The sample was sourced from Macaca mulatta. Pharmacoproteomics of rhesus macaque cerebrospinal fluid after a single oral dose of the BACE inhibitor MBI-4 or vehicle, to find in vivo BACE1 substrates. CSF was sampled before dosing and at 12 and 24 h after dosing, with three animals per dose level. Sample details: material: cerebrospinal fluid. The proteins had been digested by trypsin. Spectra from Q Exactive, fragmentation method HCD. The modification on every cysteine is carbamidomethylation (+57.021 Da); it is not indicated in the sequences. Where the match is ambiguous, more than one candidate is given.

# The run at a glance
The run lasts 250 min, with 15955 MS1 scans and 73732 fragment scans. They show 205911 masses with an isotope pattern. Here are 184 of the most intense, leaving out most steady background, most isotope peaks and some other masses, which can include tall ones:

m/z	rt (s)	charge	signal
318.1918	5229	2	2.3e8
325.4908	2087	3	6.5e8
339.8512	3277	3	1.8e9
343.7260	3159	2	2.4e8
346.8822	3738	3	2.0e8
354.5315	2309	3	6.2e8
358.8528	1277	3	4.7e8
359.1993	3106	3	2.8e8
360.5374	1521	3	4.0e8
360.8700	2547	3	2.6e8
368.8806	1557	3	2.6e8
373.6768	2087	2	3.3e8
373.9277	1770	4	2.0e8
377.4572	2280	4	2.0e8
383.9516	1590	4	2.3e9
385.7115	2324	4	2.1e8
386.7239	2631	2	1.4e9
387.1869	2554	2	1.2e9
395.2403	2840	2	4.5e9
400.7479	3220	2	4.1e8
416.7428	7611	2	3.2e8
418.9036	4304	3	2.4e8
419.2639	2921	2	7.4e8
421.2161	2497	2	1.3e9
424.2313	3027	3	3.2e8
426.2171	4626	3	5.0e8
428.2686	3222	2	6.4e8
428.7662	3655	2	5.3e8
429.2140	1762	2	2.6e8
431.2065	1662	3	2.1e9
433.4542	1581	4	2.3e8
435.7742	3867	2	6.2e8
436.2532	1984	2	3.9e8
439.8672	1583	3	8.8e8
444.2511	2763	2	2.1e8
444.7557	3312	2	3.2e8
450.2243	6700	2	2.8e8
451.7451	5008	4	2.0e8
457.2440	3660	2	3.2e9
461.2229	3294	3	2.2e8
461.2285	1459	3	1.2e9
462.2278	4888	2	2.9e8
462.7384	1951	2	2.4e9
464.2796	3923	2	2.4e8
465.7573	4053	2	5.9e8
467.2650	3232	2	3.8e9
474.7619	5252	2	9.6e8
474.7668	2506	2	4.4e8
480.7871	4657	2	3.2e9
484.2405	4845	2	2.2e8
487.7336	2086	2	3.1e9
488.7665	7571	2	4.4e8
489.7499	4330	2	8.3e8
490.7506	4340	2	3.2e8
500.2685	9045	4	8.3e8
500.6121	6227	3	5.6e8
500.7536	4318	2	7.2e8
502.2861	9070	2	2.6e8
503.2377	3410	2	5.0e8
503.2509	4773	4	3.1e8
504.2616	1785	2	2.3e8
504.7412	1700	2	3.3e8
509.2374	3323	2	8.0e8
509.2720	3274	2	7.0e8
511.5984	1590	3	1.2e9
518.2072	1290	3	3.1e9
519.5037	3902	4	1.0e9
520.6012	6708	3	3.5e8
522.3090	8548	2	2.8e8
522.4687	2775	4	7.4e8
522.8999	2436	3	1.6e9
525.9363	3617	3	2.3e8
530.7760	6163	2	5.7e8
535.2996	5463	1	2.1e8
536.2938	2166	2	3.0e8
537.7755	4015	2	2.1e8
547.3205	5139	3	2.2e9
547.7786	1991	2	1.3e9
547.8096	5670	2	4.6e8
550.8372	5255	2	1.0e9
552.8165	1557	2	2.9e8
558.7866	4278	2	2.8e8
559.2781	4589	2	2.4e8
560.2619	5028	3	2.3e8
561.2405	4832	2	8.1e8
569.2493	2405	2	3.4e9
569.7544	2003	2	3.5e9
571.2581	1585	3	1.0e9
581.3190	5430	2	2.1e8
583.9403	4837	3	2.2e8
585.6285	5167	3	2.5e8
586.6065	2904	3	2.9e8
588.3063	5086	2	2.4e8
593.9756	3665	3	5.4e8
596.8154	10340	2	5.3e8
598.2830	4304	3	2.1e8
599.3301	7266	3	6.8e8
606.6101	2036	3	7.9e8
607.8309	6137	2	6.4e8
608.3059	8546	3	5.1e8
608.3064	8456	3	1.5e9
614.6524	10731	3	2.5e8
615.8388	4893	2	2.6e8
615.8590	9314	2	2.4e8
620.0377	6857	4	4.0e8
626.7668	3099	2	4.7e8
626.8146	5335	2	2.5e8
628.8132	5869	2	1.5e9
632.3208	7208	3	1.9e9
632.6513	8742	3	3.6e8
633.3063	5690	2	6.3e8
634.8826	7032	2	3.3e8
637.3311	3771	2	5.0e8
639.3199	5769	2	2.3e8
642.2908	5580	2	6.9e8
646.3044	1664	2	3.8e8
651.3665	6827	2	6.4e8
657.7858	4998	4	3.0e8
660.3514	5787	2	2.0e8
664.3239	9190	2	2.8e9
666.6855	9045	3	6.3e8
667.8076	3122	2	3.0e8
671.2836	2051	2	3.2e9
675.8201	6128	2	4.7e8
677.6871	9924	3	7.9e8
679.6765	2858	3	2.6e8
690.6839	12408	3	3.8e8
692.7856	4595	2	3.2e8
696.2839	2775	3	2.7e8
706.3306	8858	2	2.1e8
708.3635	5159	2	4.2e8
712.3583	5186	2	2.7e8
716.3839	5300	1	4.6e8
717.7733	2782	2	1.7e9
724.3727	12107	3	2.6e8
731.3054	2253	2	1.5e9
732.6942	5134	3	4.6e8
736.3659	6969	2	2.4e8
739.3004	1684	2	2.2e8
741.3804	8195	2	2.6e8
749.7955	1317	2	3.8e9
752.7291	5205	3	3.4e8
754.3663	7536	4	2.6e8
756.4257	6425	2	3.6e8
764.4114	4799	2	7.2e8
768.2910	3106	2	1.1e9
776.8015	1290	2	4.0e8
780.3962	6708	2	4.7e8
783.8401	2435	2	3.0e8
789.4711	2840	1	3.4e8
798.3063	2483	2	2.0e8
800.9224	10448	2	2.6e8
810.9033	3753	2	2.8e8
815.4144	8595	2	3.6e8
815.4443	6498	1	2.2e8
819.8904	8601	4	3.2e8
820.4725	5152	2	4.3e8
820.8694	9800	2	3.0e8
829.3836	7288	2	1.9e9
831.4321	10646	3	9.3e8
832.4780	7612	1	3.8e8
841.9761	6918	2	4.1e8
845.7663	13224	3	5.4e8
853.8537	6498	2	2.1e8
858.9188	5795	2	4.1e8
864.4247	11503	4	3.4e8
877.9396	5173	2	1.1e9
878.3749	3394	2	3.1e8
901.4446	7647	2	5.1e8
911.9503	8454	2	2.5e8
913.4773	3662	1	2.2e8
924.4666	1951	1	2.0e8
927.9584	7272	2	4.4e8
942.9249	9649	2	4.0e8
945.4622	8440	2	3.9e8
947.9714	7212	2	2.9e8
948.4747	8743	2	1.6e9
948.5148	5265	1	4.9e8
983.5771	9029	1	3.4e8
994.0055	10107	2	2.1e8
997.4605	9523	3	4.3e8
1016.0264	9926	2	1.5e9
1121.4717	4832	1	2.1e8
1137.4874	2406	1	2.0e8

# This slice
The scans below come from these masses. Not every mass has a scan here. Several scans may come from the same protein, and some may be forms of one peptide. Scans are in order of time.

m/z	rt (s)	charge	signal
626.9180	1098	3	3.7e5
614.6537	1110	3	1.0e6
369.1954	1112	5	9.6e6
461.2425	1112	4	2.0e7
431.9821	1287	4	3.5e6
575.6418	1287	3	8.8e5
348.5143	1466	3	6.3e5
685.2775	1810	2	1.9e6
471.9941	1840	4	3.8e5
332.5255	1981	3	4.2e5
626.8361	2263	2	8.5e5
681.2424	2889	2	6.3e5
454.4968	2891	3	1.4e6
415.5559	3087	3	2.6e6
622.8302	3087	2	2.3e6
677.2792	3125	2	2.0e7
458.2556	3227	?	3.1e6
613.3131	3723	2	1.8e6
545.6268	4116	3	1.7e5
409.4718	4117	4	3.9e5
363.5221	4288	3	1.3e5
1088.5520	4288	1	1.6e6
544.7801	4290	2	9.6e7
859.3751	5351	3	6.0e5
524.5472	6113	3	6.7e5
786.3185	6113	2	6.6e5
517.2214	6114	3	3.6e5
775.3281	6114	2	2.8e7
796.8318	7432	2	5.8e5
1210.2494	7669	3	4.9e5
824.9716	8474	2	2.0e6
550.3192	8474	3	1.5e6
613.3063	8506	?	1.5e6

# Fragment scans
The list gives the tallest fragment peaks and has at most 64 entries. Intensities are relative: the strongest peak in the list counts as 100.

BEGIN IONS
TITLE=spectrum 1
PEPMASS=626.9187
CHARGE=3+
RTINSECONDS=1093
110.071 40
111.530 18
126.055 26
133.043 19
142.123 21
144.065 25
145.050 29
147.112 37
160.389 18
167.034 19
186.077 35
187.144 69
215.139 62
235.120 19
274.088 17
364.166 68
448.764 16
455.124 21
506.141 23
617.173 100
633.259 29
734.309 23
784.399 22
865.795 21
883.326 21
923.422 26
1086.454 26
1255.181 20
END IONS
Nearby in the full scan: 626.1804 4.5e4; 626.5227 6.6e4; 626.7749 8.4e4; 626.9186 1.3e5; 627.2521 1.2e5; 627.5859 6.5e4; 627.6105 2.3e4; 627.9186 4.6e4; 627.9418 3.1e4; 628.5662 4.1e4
Possible sequences: {"LTCECEHNTTGPDCGK": "90%"}
Peak labels: 187.14 (a2), 364.17 (y3), 215.14 (b2), 110.07 (immonium H), 147.11 (y1), 633.26 (y6), 1086.45 (y10), 734.31 (y7), 883.33 (y15(2+)), 133.04 (immonium C(cam))

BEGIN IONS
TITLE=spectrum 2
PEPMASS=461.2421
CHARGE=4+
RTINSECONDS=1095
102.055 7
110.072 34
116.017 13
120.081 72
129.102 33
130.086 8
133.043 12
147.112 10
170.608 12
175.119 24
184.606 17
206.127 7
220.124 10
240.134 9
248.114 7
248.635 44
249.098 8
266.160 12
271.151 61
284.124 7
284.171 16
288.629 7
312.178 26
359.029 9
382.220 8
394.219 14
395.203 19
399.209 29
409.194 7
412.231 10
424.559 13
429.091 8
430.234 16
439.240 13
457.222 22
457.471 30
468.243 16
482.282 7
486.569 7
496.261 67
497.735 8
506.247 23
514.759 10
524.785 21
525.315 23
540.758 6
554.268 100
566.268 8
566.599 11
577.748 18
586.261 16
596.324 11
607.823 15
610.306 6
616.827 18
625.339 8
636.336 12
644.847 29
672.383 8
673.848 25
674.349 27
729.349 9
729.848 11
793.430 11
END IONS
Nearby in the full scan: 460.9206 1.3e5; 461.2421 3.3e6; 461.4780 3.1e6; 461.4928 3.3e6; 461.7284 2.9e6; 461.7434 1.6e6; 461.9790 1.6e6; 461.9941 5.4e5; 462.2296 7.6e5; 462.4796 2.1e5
Possible sequences: {"RNPADPQRIPSNPSHR": "99%"}
Peak labels: 554.27 (b5), 496.26 (y4), 271.15 (b2), 248.64 (y4(2+)), 110.07 (immonium H), 644.85 (y11(2+)), 399.21 (y3), 674.35 (b12(2+) isotope), 312.18 (y2), 673.85 (b12(2+)), 175.12 (y1), 524.79 (b9(2+)), 616.83 (b11(2+)), 184.61 (b3(2+)), 468.24 (b8(2+)), 430.23 (y11(3+)), 607.82 (b11-18(2+)), 439.24 (b4), 636.34 (y11-17(2+)), 596.32 (y10(2+)), 220.12 (b4(2+)), 382.22 (internal PQR), 284.12 (internal PAD), 610.31 (y5)

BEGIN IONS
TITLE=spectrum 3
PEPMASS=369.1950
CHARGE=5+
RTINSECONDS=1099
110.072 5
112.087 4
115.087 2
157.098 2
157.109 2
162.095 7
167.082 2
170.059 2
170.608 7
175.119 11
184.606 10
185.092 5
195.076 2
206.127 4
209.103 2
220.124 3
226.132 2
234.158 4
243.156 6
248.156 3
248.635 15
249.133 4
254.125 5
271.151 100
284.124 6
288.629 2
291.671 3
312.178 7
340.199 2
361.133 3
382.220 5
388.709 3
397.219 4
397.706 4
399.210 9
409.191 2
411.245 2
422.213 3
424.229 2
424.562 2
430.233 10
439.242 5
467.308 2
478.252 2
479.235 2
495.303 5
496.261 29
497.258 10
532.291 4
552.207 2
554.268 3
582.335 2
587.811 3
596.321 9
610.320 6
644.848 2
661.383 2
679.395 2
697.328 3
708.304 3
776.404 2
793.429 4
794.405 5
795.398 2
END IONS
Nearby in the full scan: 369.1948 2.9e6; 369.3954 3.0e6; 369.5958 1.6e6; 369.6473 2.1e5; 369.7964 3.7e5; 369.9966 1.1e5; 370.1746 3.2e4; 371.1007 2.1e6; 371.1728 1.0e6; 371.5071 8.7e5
The same neutral mass as scan 2, in a different charge state and at about the same time. Shared peaks include that scan's y1, y2, y3, y4, y4(2+), y10(2+), y11(2+) and y11(3+).
Possible sequences: {"RNPADPQRIPSNPSHR": "99%"}
Peak labels: 271.15 (b2), 496.26 (y4), 248.64 (y4(2+)), 175.12 (y1), 184.61 (b3(2+)), 430.23 (y11(3+)), 596.32 (y10(2+)), 399.21 (y3), 312.18 (y2), 243.16 (a2), 284.12 (internal PAD), 382.22 (internal PQR), 439.24 (b4), 110.07 (immonium H), 254.13 (b2-17), 185.09 (internal PS), 495.30 (internal PQRI), 112.09 (immonium R-17), 532.29 (y9(2+)), 220.12 (b4(2+)), 554.27 (b5), 587.81 (y10-17(2+)), 422.21 (b4-17), 644.85 (y11(2+)), 167.08 (internal PS-18), 479.24 (y4-17), 411.25 (a4), 478.25 (y4-18), 157.10 (internal PS-28), 157.11 (y1-18)

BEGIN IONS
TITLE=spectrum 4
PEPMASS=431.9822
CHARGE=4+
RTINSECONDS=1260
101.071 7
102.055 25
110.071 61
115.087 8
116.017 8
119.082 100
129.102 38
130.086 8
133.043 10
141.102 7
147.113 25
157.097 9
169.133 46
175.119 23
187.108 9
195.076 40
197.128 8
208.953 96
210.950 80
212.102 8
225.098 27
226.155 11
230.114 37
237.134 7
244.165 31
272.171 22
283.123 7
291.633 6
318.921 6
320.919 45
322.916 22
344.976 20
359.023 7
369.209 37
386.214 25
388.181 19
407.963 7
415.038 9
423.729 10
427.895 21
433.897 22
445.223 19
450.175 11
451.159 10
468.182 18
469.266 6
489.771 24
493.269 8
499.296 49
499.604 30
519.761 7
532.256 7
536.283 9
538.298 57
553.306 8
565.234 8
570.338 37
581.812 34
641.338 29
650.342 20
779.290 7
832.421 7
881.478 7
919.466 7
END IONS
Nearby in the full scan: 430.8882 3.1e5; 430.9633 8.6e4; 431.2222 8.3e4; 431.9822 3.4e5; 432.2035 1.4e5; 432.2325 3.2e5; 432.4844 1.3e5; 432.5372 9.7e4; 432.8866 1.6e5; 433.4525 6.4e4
Possible sequences: {"TQPVHSPPPREPSAPK": "99%"}
Peak labels: 110.07 (immonium H), 538.30 (y10(2+)), 129.10 (y1-18), 230.11 (b2), 581.81 (y11(2+)), 244.17 (y2), 641.34 (y12-18(2+)), 147.11 (y1), 102.06 (immonium E), 489.77 (y9(2+)), 433.90 (y12(3+)), 650.34 (y12(2+)), 226.16 (y2-18), 130.09 (y1-17), 212.10 (b2-18), 881.48 (y8), 101.07 (immonium Q)

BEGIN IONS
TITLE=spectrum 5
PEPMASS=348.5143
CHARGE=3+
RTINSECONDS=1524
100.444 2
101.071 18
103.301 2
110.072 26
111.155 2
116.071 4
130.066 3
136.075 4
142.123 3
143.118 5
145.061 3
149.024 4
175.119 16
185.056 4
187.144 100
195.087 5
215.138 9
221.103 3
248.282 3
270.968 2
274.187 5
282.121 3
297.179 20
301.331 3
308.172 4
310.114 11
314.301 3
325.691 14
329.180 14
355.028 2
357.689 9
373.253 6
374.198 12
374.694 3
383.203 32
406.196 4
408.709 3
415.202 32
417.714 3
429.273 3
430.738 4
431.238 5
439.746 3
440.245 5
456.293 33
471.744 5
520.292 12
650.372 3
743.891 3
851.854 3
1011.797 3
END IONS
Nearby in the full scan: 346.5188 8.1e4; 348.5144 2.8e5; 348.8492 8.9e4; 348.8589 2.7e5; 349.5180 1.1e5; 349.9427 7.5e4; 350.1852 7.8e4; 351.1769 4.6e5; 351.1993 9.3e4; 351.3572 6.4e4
Possible sequences: {"TLDGHM(ox)VVR": "99%"}
Peak labels: 187.14 (a2), 456.29 (y4-64), 383.20 (y7-64(2+)), 415.20 (y7(2+)), 110.07 (immonium H), 297.18 (y5-64(2+)), 175.12 (y1), 325.69 (y6-64(2+)), 329.18 (y5(2+)), 520.29 (y4), 310.11 (internal DGH), 215.14 (b2), 357.69 (y6(2+)), 373.25 (y3), 471.74 (y8(2+)), 195.09 (internal GH), 274.19 (y2), 406.20 (y7-18(2+)), 439.75 (y8-64(2+)), 650.37 (y6-64)

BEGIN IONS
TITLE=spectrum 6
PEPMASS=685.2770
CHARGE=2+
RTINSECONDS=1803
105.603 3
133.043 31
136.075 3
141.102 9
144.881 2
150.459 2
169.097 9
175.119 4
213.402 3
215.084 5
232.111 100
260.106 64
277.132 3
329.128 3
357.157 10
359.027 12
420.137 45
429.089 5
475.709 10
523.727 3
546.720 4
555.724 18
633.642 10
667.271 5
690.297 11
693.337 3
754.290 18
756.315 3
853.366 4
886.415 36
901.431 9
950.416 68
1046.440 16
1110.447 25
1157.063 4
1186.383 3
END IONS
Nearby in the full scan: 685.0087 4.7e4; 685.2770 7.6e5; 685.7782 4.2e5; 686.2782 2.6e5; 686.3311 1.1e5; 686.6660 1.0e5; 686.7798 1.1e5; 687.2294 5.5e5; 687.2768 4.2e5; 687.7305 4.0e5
Possible sequences: {"CVCPVSNAM(ox)CR": "99%"}
Peak labels: 232.11 (a2), 950.42 (y8), 260.11 (b2), 420.14 (b3), 886.42 (y8-64), 133.04 (a1), 1110.45 (y9), 754.29 (y6), 555.72 (y9(2+)), 690.30 (y6-64), 357.16 (internal VCP), 475.71 (y8(2+)), 667.27 (y5), 853.37 (y7), 546.72 (y9-18(2+)), 175.12 (y1), 523.73 (y9-64(2+))

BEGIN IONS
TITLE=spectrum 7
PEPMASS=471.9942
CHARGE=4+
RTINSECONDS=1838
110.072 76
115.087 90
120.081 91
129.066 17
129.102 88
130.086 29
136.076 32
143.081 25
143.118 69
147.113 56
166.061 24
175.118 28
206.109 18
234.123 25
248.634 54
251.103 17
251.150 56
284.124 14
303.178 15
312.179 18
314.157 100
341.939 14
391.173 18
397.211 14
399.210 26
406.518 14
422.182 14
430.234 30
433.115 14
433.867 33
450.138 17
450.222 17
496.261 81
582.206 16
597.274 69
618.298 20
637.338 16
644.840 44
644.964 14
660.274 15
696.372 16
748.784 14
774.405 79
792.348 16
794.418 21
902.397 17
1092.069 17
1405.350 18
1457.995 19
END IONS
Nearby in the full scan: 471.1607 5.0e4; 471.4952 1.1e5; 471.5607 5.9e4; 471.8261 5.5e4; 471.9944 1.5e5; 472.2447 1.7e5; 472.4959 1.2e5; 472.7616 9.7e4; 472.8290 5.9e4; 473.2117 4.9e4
Possible sequences: {"(carb)-RNPADPQRIPSNPSHR": "40%", "anything else": "60%"}
Peak labels: 314.16 (b2), 496.26 (y4), 110.07 (immonium H), 597.27 (b5), 248.63 (y4(2+)), 644.84 (y11(2+)), 430.23 (y11(3+)), 175.12 (y1), 399.21 (y3), 206.11 (b3(2+)), 312.18 (y2), 284.12 (internal PAD)

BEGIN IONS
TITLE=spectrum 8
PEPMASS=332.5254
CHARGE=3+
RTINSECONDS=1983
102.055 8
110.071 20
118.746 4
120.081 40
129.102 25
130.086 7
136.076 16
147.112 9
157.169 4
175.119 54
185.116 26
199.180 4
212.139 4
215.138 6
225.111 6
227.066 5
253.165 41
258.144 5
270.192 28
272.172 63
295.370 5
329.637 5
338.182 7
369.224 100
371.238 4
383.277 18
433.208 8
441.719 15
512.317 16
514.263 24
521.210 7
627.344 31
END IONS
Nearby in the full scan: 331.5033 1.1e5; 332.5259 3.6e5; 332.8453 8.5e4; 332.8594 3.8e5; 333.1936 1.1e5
Possible sequences: {"IRIEDPPR": "99%"}
Peak labels: 369.22 (y3), 272.17 (y2), 175.12 (y1), 253.17 (b2-17), 627.34 (b5), 270.19 (b2), 185.12 (y3(2+)), 514.26 (internal RIED), 383.28 (b3), 512.32 (b4), 102.06 (immonium E)

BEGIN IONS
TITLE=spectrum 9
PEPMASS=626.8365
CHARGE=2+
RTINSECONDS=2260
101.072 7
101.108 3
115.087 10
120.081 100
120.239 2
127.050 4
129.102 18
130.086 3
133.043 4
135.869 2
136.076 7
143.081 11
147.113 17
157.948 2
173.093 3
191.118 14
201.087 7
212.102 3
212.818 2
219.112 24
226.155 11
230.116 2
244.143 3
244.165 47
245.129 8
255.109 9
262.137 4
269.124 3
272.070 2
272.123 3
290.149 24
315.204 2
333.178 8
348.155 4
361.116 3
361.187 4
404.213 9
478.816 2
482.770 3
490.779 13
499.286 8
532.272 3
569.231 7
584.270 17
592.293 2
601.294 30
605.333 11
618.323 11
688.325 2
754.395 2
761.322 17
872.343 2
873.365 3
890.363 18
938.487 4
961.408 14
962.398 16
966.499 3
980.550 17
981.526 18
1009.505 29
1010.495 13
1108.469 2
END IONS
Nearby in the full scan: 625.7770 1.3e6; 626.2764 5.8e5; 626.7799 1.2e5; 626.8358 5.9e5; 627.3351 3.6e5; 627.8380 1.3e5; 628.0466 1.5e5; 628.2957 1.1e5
Possible sequences: {"(carb)-TQPVREPSAPK": "90%"}
Peak labels: 244.17 (y2), 1009.51 (b9), 129.10 (y1-18), 147.11 (y1), 980.55 (y9), 490.78 (y9(2+)), 226.16 (y2-18), 618.32 (precursor-17(2+)), 255.11 (b2-18), 499.29 (y5), 245.13 (a2), 101.07 (immonium Q), 130.09 (y1-17), 101.11 (immonium K), 754.40 (b6), 315.20 (y3)

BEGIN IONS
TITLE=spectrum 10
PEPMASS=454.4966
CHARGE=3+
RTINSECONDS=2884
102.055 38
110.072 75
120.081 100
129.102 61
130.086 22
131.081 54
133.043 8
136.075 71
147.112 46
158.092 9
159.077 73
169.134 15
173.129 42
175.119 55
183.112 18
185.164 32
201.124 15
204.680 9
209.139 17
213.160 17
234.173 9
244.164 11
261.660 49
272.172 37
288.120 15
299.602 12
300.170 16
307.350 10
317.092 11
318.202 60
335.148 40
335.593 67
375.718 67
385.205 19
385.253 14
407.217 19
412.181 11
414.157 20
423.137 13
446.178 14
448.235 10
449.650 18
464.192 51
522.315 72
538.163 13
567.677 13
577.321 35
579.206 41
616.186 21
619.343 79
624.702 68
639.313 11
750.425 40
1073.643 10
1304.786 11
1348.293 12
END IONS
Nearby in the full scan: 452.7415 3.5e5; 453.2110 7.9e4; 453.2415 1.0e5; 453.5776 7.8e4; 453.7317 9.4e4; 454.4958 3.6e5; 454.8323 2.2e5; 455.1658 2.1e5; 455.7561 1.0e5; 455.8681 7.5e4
Possible sequences: {"LNCEDIDECR and a calcium ion in place of two protons (+37.947 Da), position not fixed by the fragments": "90%"}
Peak labels: 624.70 (y9(2+)), 175.12 (y1), 464.19 (y3), 335.15 (y2), 102.06 (immonium E), 616.19 (y9-17(2+)), 446.18 (y3-18), 423.14 (y6(2+)), 567.68 (y8(2+)), 158.09 (y1-17), 133.04 (immonium C(cam))

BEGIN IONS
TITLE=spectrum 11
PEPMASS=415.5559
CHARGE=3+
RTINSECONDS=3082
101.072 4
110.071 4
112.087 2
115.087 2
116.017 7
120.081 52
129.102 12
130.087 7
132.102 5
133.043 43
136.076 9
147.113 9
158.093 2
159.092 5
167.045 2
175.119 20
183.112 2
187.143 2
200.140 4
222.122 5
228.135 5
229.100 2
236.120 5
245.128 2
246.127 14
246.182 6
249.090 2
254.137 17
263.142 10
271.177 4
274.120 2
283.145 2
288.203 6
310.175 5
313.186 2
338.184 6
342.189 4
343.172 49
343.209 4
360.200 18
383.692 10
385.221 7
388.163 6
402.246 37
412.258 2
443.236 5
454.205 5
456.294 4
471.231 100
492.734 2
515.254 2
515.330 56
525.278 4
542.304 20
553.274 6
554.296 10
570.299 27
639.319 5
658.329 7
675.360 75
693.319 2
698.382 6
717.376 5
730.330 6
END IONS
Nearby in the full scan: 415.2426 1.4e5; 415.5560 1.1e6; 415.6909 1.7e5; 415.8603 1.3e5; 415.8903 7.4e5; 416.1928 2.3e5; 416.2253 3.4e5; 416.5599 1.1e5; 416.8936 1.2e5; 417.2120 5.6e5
Possible sequences: {"RADQVCINLR": "99%"}
Peak labels: 471.23 (b4), 675.36 (y5), 515.33 (y4), 343.17 (b3), 133.04 (immonium C(cam)), 402.25 (y3), 570.30 (b5), 175.12 (y1), 542.30 (a5), 246.13 (internal CI-28), 385.22 (y3-17), 658.33 (y5-17), 288.20 (y2), 553.27 (b5-17), 338.18 (y5(2+)), 388.16 (internal QVC), 730.33 (b6), 228.14 (internal QV), 454.21 (b4-17), 236.12 (b4(2+)), 443.24 (y7-17(2+)), 101.07 (immonium Q), 200.14 (internal QV-28), 271.18 (y2-17), 112.09 (immonium R-17), 274.12 (internal CI), 158.09 (y1-17)

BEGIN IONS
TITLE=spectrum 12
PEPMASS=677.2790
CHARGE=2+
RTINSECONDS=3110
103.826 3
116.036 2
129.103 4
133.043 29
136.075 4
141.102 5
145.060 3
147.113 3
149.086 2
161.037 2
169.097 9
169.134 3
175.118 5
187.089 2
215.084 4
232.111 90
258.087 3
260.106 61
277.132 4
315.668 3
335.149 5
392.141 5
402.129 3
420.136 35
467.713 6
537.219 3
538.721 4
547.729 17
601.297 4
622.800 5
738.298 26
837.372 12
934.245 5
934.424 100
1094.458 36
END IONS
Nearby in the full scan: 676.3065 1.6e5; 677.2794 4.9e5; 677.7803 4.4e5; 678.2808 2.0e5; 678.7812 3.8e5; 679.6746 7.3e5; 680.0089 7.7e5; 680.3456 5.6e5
Compared with scan 6, this peptide measures about 16.00 Da lighter. Recurring here: that scan's b2, b3 and y1. Moved by the same mass, divided by the ion's charge: that scan's y6 to 738.30, y7 to 837.37, y8 to 934.42, y8(2+) to 467.71, y9 to 1094.46.
Possible sequences: {"CVCPVSNAMCR": "99%"}
Peak labels: 934.42 (y8), 232.11 (a2), 260.11 (b2), 1094.46 (y9), 420.14 (b3), 133.04 (a1), 738.30 (y6), 547.73 (y9(2+)), 837.37 (y7), 467.71 (y8(2+)), 392.14 (a3), 335.15 (y2), 175.12 (y1), 538.72 (y9-18(2+)), 537.22 (y4), 402.13 (b3-18)

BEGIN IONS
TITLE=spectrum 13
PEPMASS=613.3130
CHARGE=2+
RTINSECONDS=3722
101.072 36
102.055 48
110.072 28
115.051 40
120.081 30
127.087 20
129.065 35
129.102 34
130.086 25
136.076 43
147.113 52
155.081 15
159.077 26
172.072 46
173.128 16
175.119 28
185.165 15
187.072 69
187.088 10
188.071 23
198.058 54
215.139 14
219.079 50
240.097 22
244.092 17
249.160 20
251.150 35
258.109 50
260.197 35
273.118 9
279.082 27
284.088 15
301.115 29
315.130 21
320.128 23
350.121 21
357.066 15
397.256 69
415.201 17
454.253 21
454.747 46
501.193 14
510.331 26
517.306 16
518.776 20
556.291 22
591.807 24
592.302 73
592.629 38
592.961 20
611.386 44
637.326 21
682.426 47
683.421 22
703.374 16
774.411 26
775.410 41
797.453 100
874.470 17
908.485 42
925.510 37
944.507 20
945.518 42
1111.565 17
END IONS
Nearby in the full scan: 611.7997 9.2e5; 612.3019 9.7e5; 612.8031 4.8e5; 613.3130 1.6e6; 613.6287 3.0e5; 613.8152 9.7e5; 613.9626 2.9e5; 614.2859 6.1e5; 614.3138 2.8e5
Possible sequences: {"(carb)-AGEQDATIHLK": "85%", "anything else": "15%"}
Peak labels: 797.45 (y7), 397.26 (y3), 147.11 (y1), 102.06 (immonium E), 682.43 (y6), 454.75 (y8-17(2+)), 172.07 (b2), 611.39 (y5), 908.49 (y8-17), 115.05 (b1), 925.51 (y8), 101.07 (immonium Q), 260.20 (y2), 129.10 (y1-18), 301.12 (b3), 110.07 (immonium H), 130.09 (y1-17), 556.29 (y10(2+)), 454.25 (y8-18(2+)), 315.13 (internal GEQ), 518.78 (y9-18(2+)), 1111.57 (y10), 273.12 (a3)

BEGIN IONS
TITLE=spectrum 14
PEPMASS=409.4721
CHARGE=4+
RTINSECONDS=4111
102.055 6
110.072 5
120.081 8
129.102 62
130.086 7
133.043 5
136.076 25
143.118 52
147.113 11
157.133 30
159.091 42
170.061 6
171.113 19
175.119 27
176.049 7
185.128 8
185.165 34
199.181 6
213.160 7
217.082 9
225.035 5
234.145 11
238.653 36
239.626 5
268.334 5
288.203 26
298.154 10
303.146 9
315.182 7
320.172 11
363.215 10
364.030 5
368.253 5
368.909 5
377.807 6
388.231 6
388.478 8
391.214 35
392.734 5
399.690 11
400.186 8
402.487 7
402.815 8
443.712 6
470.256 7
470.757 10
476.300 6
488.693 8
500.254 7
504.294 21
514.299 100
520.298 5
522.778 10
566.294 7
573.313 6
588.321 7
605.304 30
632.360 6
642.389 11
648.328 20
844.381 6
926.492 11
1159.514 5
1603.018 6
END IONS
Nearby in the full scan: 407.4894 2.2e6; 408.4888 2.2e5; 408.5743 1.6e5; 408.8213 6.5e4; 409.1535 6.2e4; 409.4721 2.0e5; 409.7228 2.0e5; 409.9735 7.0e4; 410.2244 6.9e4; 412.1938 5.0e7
Possible sequences: {"YRALSSEWKPEIR": "99%"}
Peak labels: 514.30 (y4), 159.09 (immonium W), 175.12 (y1), 288.20 (y2), 136.08 (immonium Y), 504.29 (b4), 320.17 (b2), 642.39 (y5), 522.78 (y8(2+)), 363.22 (a3), 303.15 (b2-17), 566.29 (y9(2+)), 470.26 (y7-18(2+)), 476.30 (a4), 573.31 (b5-18), 102.06 (immonium E)

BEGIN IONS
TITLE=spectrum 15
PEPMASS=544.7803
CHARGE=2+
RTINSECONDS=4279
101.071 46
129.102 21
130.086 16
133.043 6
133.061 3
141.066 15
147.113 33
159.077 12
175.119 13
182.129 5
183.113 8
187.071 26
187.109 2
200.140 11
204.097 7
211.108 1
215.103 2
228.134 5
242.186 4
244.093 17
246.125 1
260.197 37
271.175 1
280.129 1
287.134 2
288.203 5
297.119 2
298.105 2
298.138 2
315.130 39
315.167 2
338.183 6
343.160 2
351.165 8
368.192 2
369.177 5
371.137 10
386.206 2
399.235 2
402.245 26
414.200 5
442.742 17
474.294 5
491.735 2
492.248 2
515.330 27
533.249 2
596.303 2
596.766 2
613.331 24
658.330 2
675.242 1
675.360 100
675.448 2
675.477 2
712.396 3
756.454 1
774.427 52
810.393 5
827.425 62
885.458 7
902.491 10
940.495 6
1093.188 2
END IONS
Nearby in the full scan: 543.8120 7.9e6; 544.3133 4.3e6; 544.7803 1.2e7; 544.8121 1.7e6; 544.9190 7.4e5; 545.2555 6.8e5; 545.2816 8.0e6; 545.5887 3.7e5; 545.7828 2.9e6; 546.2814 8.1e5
Relative to scan 11, this peptide measures about 156.10 Da lighter. Recurring here: scan 11's y1, y2, y3, y4, y5 and y5(2+). Moved by the same mass: scan 11's b3 to 187.07 (b2 here), b4 to 315.13 (b3 here), b5 to 414.20 (b4 here).
Possible sequences: {"ADQVCINLR": "99%"}
Peak labels: 675.36 (y5), 774.43 (y6), 101.07 (immonium Q), 315.13 (b3), 515.33 (y4), 402.25 (y3), 187.07 (b2), 244.09 (internal DQ), 175.12 (y1), 159.08 (a2), 200.14 (internal QV-28), 902.49 (y7), 885.46 (y7-17), 133.04 (immonium C(cam)), 338.18 (y5(2+)), 288.20 (y2), 228.13 (internal QV), 414.20 (b4), 386.21 (a4), 287.13 (a3), 297.12 (b3-18), 343.16 (internal DQV), 658.33 (y5-17), 298.11 (b3-17), 271.18 (y2-17)
Probable co-eluting peptide: RLEVDVDIK, charge 2, m/z 543.81; its peaks: 147.11 (y1), 260.20 (y2), 399.24 (b3), 474.29 (y4), 613.33 (b5), 712.40 (b6), 827.43 (b7)

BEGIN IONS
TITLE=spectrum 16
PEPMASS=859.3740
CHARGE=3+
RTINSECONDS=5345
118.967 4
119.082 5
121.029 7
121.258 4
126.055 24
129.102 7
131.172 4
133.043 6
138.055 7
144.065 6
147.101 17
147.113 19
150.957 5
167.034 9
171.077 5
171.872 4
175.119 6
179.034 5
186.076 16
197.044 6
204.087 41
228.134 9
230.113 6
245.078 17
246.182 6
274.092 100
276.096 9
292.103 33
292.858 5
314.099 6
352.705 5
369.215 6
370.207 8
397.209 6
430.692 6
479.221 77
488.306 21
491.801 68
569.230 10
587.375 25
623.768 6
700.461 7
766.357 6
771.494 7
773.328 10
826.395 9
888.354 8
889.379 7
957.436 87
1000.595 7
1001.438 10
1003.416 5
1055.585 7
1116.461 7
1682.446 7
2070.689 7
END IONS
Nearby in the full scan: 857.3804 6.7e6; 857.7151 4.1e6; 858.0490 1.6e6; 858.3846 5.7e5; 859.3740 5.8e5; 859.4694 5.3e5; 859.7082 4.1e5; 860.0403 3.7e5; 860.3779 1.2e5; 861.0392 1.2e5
Possible sequences: {"(carb)-RGEQCVDIDECTIPPYCHQR": "25%", "anything else": "75%"}
Peak labels: 957.44 (y7), 479.22 (y7(2+)), 1001.44 (b8), 773.33 (b6), 888.35 (b7), 1116.46 (b9), 430.69 (y6(2+)), 133.04 (immonium C(cam)), 175.12 (y1)

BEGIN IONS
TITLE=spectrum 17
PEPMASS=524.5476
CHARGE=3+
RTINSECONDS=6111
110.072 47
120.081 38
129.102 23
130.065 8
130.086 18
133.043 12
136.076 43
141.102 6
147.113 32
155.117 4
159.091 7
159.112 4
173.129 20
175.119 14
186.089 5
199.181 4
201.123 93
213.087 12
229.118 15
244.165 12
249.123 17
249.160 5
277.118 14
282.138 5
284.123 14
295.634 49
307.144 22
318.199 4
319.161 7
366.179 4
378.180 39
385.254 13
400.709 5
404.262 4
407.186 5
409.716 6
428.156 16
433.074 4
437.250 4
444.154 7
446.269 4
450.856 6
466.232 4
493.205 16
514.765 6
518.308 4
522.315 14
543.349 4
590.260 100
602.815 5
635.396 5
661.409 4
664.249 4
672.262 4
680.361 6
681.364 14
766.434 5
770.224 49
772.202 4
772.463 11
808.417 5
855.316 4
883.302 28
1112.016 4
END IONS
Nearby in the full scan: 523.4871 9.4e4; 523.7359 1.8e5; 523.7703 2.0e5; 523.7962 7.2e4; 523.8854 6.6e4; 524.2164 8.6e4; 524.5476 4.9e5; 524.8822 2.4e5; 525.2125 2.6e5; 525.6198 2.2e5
Possible sequences: {"DIDECDIVPDACK with a sodium ion in place of a proton (+21.982 Da); the site is not settled": "90%"}
Peak labels: 590.26 (y5), 201.12 (a2), 295.63 (y5(2+)), 770.22 (b6), 378.18 (y3), 147.11 (y1), 883.30 (b7), 129.10 (y1-18), 307.14 (y2), 130.09 (y1-17), 493.21 (y4), 229.12 (b2), 284.12 (internal PDA), 133.04 (immonium C(cam)), 213.09 (internal PD), 444.15 (internal PDAC), 855.32 (a7), 672.26 (y11(2+))

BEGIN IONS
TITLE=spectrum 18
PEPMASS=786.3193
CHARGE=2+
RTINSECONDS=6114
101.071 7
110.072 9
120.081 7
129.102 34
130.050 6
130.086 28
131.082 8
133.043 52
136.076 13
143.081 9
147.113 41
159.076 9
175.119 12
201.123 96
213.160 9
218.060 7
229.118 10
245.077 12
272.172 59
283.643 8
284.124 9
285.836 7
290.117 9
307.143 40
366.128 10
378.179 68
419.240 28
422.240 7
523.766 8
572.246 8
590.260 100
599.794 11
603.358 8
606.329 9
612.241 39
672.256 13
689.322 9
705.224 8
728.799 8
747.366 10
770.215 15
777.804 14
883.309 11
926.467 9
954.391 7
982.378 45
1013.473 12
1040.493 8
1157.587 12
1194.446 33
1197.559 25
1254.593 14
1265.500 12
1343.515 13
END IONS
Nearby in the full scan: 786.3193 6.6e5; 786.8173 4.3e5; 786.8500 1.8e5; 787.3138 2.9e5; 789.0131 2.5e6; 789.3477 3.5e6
The same neutral mass as scan 17, in a different charge state and at about the same time. Shared peaks include that scan's b2, b6, b7, y1, y2, y3, y5 and y11(2+).
Possible sequences: {"DIDECDIVPDACK, carrying a sodium ion in place of a proton (+21.982 Da) at an undetermined site": "90%"}
Peak labels: 590.26 (y5), 201.12 (a2), 378.18 (y3), 133.04 (immonium C(cam)), 982.38 (b8), 147.11 (y1), 307.14 (y2), 129.10 (y1-18), 1194.45 (b10), 130.09 (y1-17), 770.22 (b6), 777.80 (precursor-17(2+)), 672.26 (y11(2+)), 1343.52 (y11), 1265.50 (b11), 883.31 (b7), 229.12 (b2), 366.13 (b3), 290.12 (y2-17), 689.32 (y6), 284.12 (internal PDA), 213.16 (internal IV), 572.25 (y5-18), 728.80 (y12(2+))

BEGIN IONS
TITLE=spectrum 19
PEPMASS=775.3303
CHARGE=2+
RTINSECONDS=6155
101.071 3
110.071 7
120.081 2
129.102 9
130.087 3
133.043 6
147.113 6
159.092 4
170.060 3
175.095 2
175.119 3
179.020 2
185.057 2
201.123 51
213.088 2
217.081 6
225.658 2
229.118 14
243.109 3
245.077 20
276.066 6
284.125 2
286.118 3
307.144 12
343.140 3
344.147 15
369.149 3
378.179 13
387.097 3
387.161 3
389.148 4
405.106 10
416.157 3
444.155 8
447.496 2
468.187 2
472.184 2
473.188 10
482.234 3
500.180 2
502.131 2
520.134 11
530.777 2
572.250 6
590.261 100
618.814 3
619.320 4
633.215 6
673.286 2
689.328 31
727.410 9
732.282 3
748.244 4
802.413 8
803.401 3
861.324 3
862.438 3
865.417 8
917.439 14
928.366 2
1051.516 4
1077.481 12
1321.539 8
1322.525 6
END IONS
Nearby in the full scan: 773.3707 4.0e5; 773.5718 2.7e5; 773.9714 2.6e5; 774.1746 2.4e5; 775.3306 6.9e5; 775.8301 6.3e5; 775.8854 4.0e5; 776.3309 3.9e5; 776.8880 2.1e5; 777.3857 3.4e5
Compared with scan 17, the neutral mass is about 21.97 Da lighter. Shared peaks include scan 17's b2, y1, y2, y3 and y5. Shifted by that mass: scan 17's b6 to 748.24, b7 to 861.32.
Possible sequences: {"DIDECDIVPDACK": "99%"}
Peak labels: 590.26 (y5), 201.12 (a2), 689.33 (y6), 245.08 (internal DE), 344.15 (b3), 229.12 (b2), 917.44 (y8), 378.18 (y3), 307.14 (y2), 520.13 (internal DECD), 405.11 (internal DEC), 473.19 (b4), 129.10 (y1-18), 802.41 (y7), 1321.54 (y11), 444.16 (internal PDAC), 217.08 (internal DE-28), 276.07 (internal CD), 633.22 (b5), 147.11 (y1), 572.25 (y5-18), 133.04 (immonium C(cam)), 389.15 (internal CDI), 748.24 (b6), 387.10 (internal DEC-18), 130.09 (y1-17), 861.32 (b7), 284.13 (internal PDA), 213.09 (internal PD)

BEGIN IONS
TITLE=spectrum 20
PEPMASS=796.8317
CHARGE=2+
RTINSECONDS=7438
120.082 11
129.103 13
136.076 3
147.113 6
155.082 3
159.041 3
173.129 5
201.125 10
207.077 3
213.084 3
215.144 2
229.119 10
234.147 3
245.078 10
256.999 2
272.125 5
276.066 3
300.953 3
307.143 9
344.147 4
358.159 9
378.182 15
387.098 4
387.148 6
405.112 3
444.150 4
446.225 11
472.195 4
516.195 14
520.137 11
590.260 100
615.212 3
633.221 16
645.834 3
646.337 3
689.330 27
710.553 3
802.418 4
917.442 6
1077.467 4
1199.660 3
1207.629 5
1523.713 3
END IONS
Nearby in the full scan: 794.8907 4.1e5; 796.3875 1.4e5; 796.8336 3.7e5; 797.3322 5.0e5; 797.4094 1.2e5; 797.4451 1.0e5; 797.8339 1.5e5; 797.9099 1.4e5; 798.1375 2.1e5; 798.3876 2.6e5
Relative to scan 19, this peptide measures about 43.00 Da heavier. Recurring here: that scan's y1, y2, y3, y5, y6, y7 and y8. Shifted by that mass: that scan's b2 to 272.13, b3 to 387.15, b4 to 516.20.
Possible sequences: {"(carb)-DIDECDIVPDACK": "90%"}
Peak labels: 590.26 (y5), 689.33 (y6), 378.18 (y3), 516.20 (b4), 129.10 (y1-18), 520.14 (internal DECD), 229.12 (internal ID), 245.08 (internal DE), 201.13 (internal ID-28), 307.14 (y2), 358.16 (internal IDE), 387.15 (b3), 917.44 (y8), 147.11 (y1), 272.13 (b2), 1077.47 (y9), 802.42 (y7), 159.04 (b1), 276.07 (internal CD)

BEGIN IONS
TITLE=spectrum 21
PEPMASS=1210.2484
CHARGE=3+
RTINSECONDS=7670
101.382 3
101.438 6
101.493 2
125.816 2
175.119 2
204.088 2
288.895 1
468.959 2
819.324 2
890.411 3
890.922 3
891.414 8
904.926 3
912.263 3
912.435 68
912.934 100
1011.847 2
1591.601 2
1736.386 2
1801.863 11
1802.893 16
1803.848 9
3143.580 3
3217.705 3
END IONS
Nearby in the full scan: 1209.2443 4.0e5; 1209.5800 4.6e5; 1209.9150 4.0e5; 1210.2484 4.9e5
Possible sequences: no confident match

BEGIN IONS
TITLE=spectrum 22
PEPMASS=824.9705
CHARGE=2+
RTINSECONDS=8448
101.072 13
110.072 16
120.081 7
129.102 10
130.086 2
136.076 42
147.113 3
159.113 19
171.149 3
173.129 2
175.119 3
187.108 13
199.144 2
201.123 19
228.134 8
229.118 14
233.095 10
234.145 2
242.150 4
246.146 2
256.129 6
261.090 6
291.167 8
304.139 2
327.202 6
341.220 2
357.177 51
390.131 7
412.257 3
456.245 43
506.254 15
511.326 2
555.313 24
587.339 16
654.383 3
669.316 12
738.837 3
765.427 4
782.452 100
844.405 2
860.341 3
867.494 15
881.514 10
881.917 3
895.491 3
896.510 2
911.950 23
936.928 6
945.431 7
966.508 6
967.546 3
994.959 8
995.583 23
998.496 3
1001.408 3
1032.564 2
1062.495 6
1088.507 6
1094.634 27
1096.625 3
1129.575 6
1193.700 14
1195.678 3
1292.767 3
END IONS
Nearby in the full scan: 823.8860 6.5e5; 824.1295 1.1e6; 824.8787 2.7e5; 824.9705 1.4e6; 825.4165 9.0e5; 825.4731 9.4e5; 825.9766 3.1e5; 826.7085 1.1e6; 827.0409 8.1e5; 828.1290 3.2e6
Possible sequences: {"DIQVVVNVPPTIQAR": "99%"}
Peak labels: 782.45 (y7), 357.18 (b3), 456.25 (b4), 1094.63 (y10), 555.31 (b5), 201.12 (a2), 867.49 (b8), 1193.70 (y11), 229.12 (b2), 101.07 (immonium Q), 881.51 (y8), 228.13 (internal QV), 327.20 (internal QVV), 242.15 (internal IQ), 765.43 (y7-17), 171.15 (internal VV-28), 412.26 (internal VVVN), 1292.77 (y12), 654.38 (b6), 175.12 (y1), 199.14 (internal VV), 341.22 (internal IQV)

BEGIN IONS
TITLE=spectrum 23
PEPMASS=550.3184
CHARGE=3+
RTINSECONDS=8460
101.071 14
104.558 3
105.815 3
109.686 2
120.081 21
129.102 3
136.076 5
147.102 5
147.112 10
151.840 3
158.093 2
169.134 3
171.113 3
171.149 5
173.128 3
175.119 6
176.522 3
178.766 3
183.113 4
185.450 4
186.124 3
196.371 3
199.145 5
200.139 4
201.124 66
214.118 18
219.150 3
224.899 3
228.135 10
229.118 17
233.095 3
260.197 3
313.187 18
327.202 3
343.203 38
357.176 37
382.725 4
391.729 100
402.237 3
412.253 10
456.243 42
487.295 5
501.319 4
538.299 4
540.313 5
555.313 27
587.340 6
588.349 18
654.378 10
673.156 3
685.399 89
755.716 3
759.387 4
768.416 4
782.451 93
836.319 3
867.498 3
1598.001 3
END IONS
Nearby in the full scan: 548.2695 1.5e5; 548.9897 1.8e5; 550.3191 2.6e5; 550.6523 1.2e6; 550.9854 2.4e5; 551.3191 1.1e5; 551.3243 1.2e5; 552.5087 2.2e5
The same neutral mass as scan 22, at another charge and at about the same time. Recurring here: that scan's b2, b3, b4, b5, b6, b8, y1 and y7.
Possible sequences: {"DIQVVVNVPPTIQAR": "99%"}
Peak labels: 391.73 (y7(2+)), 782.45 (y7), 685.40 (y6), 201.12 (a2), 456.24 (b4), 343.20 (y6(2+)), 357.18 (b3), 555.31 (b5), 214.12 (internal VN), 588.35 (y5), 313.19 (internal VVN), 229.12 (b2), 101.07 (immonium Q), 412.25 (internal VVVN), 228.14 (internal QV), 654.38 (b6), 175.12 (y1), 487.30 (y4), 199.15 (internal VV), 171.15 (internal VV-28), 382.73 (y7-18(2+)), 200.14 (internal QV-28), 867.50 (b8), 186.12 (internal VN-28), 327.20 (internal QVV), 158.09 (y1-17)

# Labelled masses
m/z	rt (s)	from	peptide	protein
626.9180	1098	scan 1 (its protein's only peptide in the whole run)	LTCECEHNTTGPDCGK	NTNG1 (rests on one peptide)
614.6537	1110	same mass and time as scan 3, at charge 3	RNPADPQRIPSNPSHR	EGF-containing fibulin-like extracellular matrix protein 1 (A0A8J8Y7K4)
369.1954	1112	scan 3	RNPADPQRIPSNPSHR	EGF-containing fibulin-like extracellular matrix protein 1 (A0A8J8Y7K4)
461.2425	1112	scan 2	RNPADPQRIPSNPSHR	EGF-containing fibulin-like extracellular matrix protein 1 (A0A8J8Y7K4)
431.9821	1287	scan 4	TQPVHSPPPREPSAPK	NCAM1
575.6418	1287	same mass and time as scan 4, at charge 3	TQPVHSPPPREPSAPK	NCAM1
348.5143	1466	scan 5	TLDGHM(ox)VVR	NCAM1
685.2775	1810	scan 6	CVCPVSNAM(ox)CR	EGF-containing fibulin-like extracellular matrix protein 1 (A0A8J8Y7K4)
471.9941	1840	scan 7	(carb)-RNPADPQRIPSNPSHR (only a guess)	EGF-containing fibulin-like extracellular matrix protein 1 (A0A8J8Y7K4), if the peptide is right
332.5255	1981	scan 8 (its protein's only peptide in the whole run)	IRIEDPPR	ACTR2 (rests on one peptide)
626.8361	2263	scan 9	(carb)-TQPVREPSAPK	a variant or close relative of NCAM1
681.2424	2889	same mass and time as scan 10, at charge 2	LNCEDIDECR, carrying a calcium ion in place of two protons (+37.947 Da) at an undetermined site	EGF-containing fibulin-like extracellular matrix protein 1 (A0A8J8Y7K4)
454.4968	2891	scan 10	LNCEDIDECR, carrying a calcium ion in place of two protons (+37.947 Da) at an undetermined site	EGF-containing fibulin-like extracellular matrix protein 1 (A0A8J8Y7K4)
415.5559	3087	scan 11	RADQVCINLR	EGF-containing fibulin-like extracellular matrix protein 1 (A0A8J8Y7K4)
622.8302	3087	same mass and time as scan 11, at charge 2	RADQVCINLR	EGF-containing fibulin-like extracellular matrix protein 1 (A0A8J8Y7K4)
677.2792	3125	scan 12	CVCPVSNAMCR	EGF-containing fibulin-like extracellular matrix protein 1 (A0A8J8Y7K4)
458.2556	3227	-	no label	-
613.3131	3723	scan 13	(carb)-AGEQDATIHLK	NCAM1
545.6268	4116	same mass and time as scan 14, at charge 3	YRALSSEWKPEIR	NCAM1
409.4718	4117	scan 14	YRALSSEWKPEIR	NCAM1
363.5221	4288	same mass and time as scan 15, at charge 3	ADQVCINLR	EGF-containing fibulin-like extracellular matrix protein 1 (A0A8J8Y7K4)
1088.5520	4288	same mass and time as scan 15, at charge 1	ADQVCINLR	EGF-containing fibulin-like extracellular matrix protein 1 (A0A8J8Y7K4)
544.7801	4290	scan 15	ADQVCINLR	EGF-containing fibulin-like extracellular matrix protein 1 (A0A8J8Y7K4)
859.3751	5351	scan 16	(carb)-RGEQCVDIDECTIPPYCHQR (only a guess)	EGF-containing fibulin-like extracellular matrix protein 1 (A0A8J8Y7K4), if the peptide is right
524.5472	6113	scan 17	DIDECDIVPDACK with a sodium ion in place of a proton (+21.982 Da) (unlocalised)	EGF-containing fibulin-like extracellular matrix protein 1 (A0A8J8Y7K4)
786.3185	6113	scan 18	DIDECDIVPDACK with a sodium ion in place of a proton (+21.982 Da) (unlocalised)	EGF-containing fibulin-like extracellular matrix protein 1 (A0A8J8Y7K4)
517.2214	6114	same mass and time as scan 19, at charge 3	DIDECDIVPDACK	EGF-containing fibulin-like extracellular matrix protein 1 (A0A8J8Y7K4)
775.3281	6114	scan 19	DIDECDIVPDACK	EGF-containing fibulin-like extracellular matrix protein 1 (A0A8J8Y7K4)
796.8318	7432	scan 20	(carb)-DIDECDIVPDACK	EGF-containing fibulin-like extracellular matrix protein 1 (A0A8J8Y7K4)
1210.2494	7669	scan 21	no label	-
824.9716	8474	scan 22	DIQVVVNVPPTIQAR	NCAM1
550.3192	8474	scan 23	DIQVVVNVPPTIQAR	NCAM1
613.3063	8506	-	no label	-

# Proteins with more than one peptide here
- Scans 2, 3, 6, 10, 11, 12, 15, 17, 18, 19 and 20: 6 peptides of EGF-containing fibulin-like extracellular matrix protein 1 (EGK_05341, A0A8J8Y7K4). These scans cover residues 44-56, 141-156, 185-194, 290-299 and 377-387 of its 493 residues. Scans 7 and 16 may belong here too.
- Scans 4, 5, 9, 13, 14, 22 and 23: 6 peptides of Neural cell adhesion molecule 1 (NCAM1, A0A1D5R867) or of its close relatives.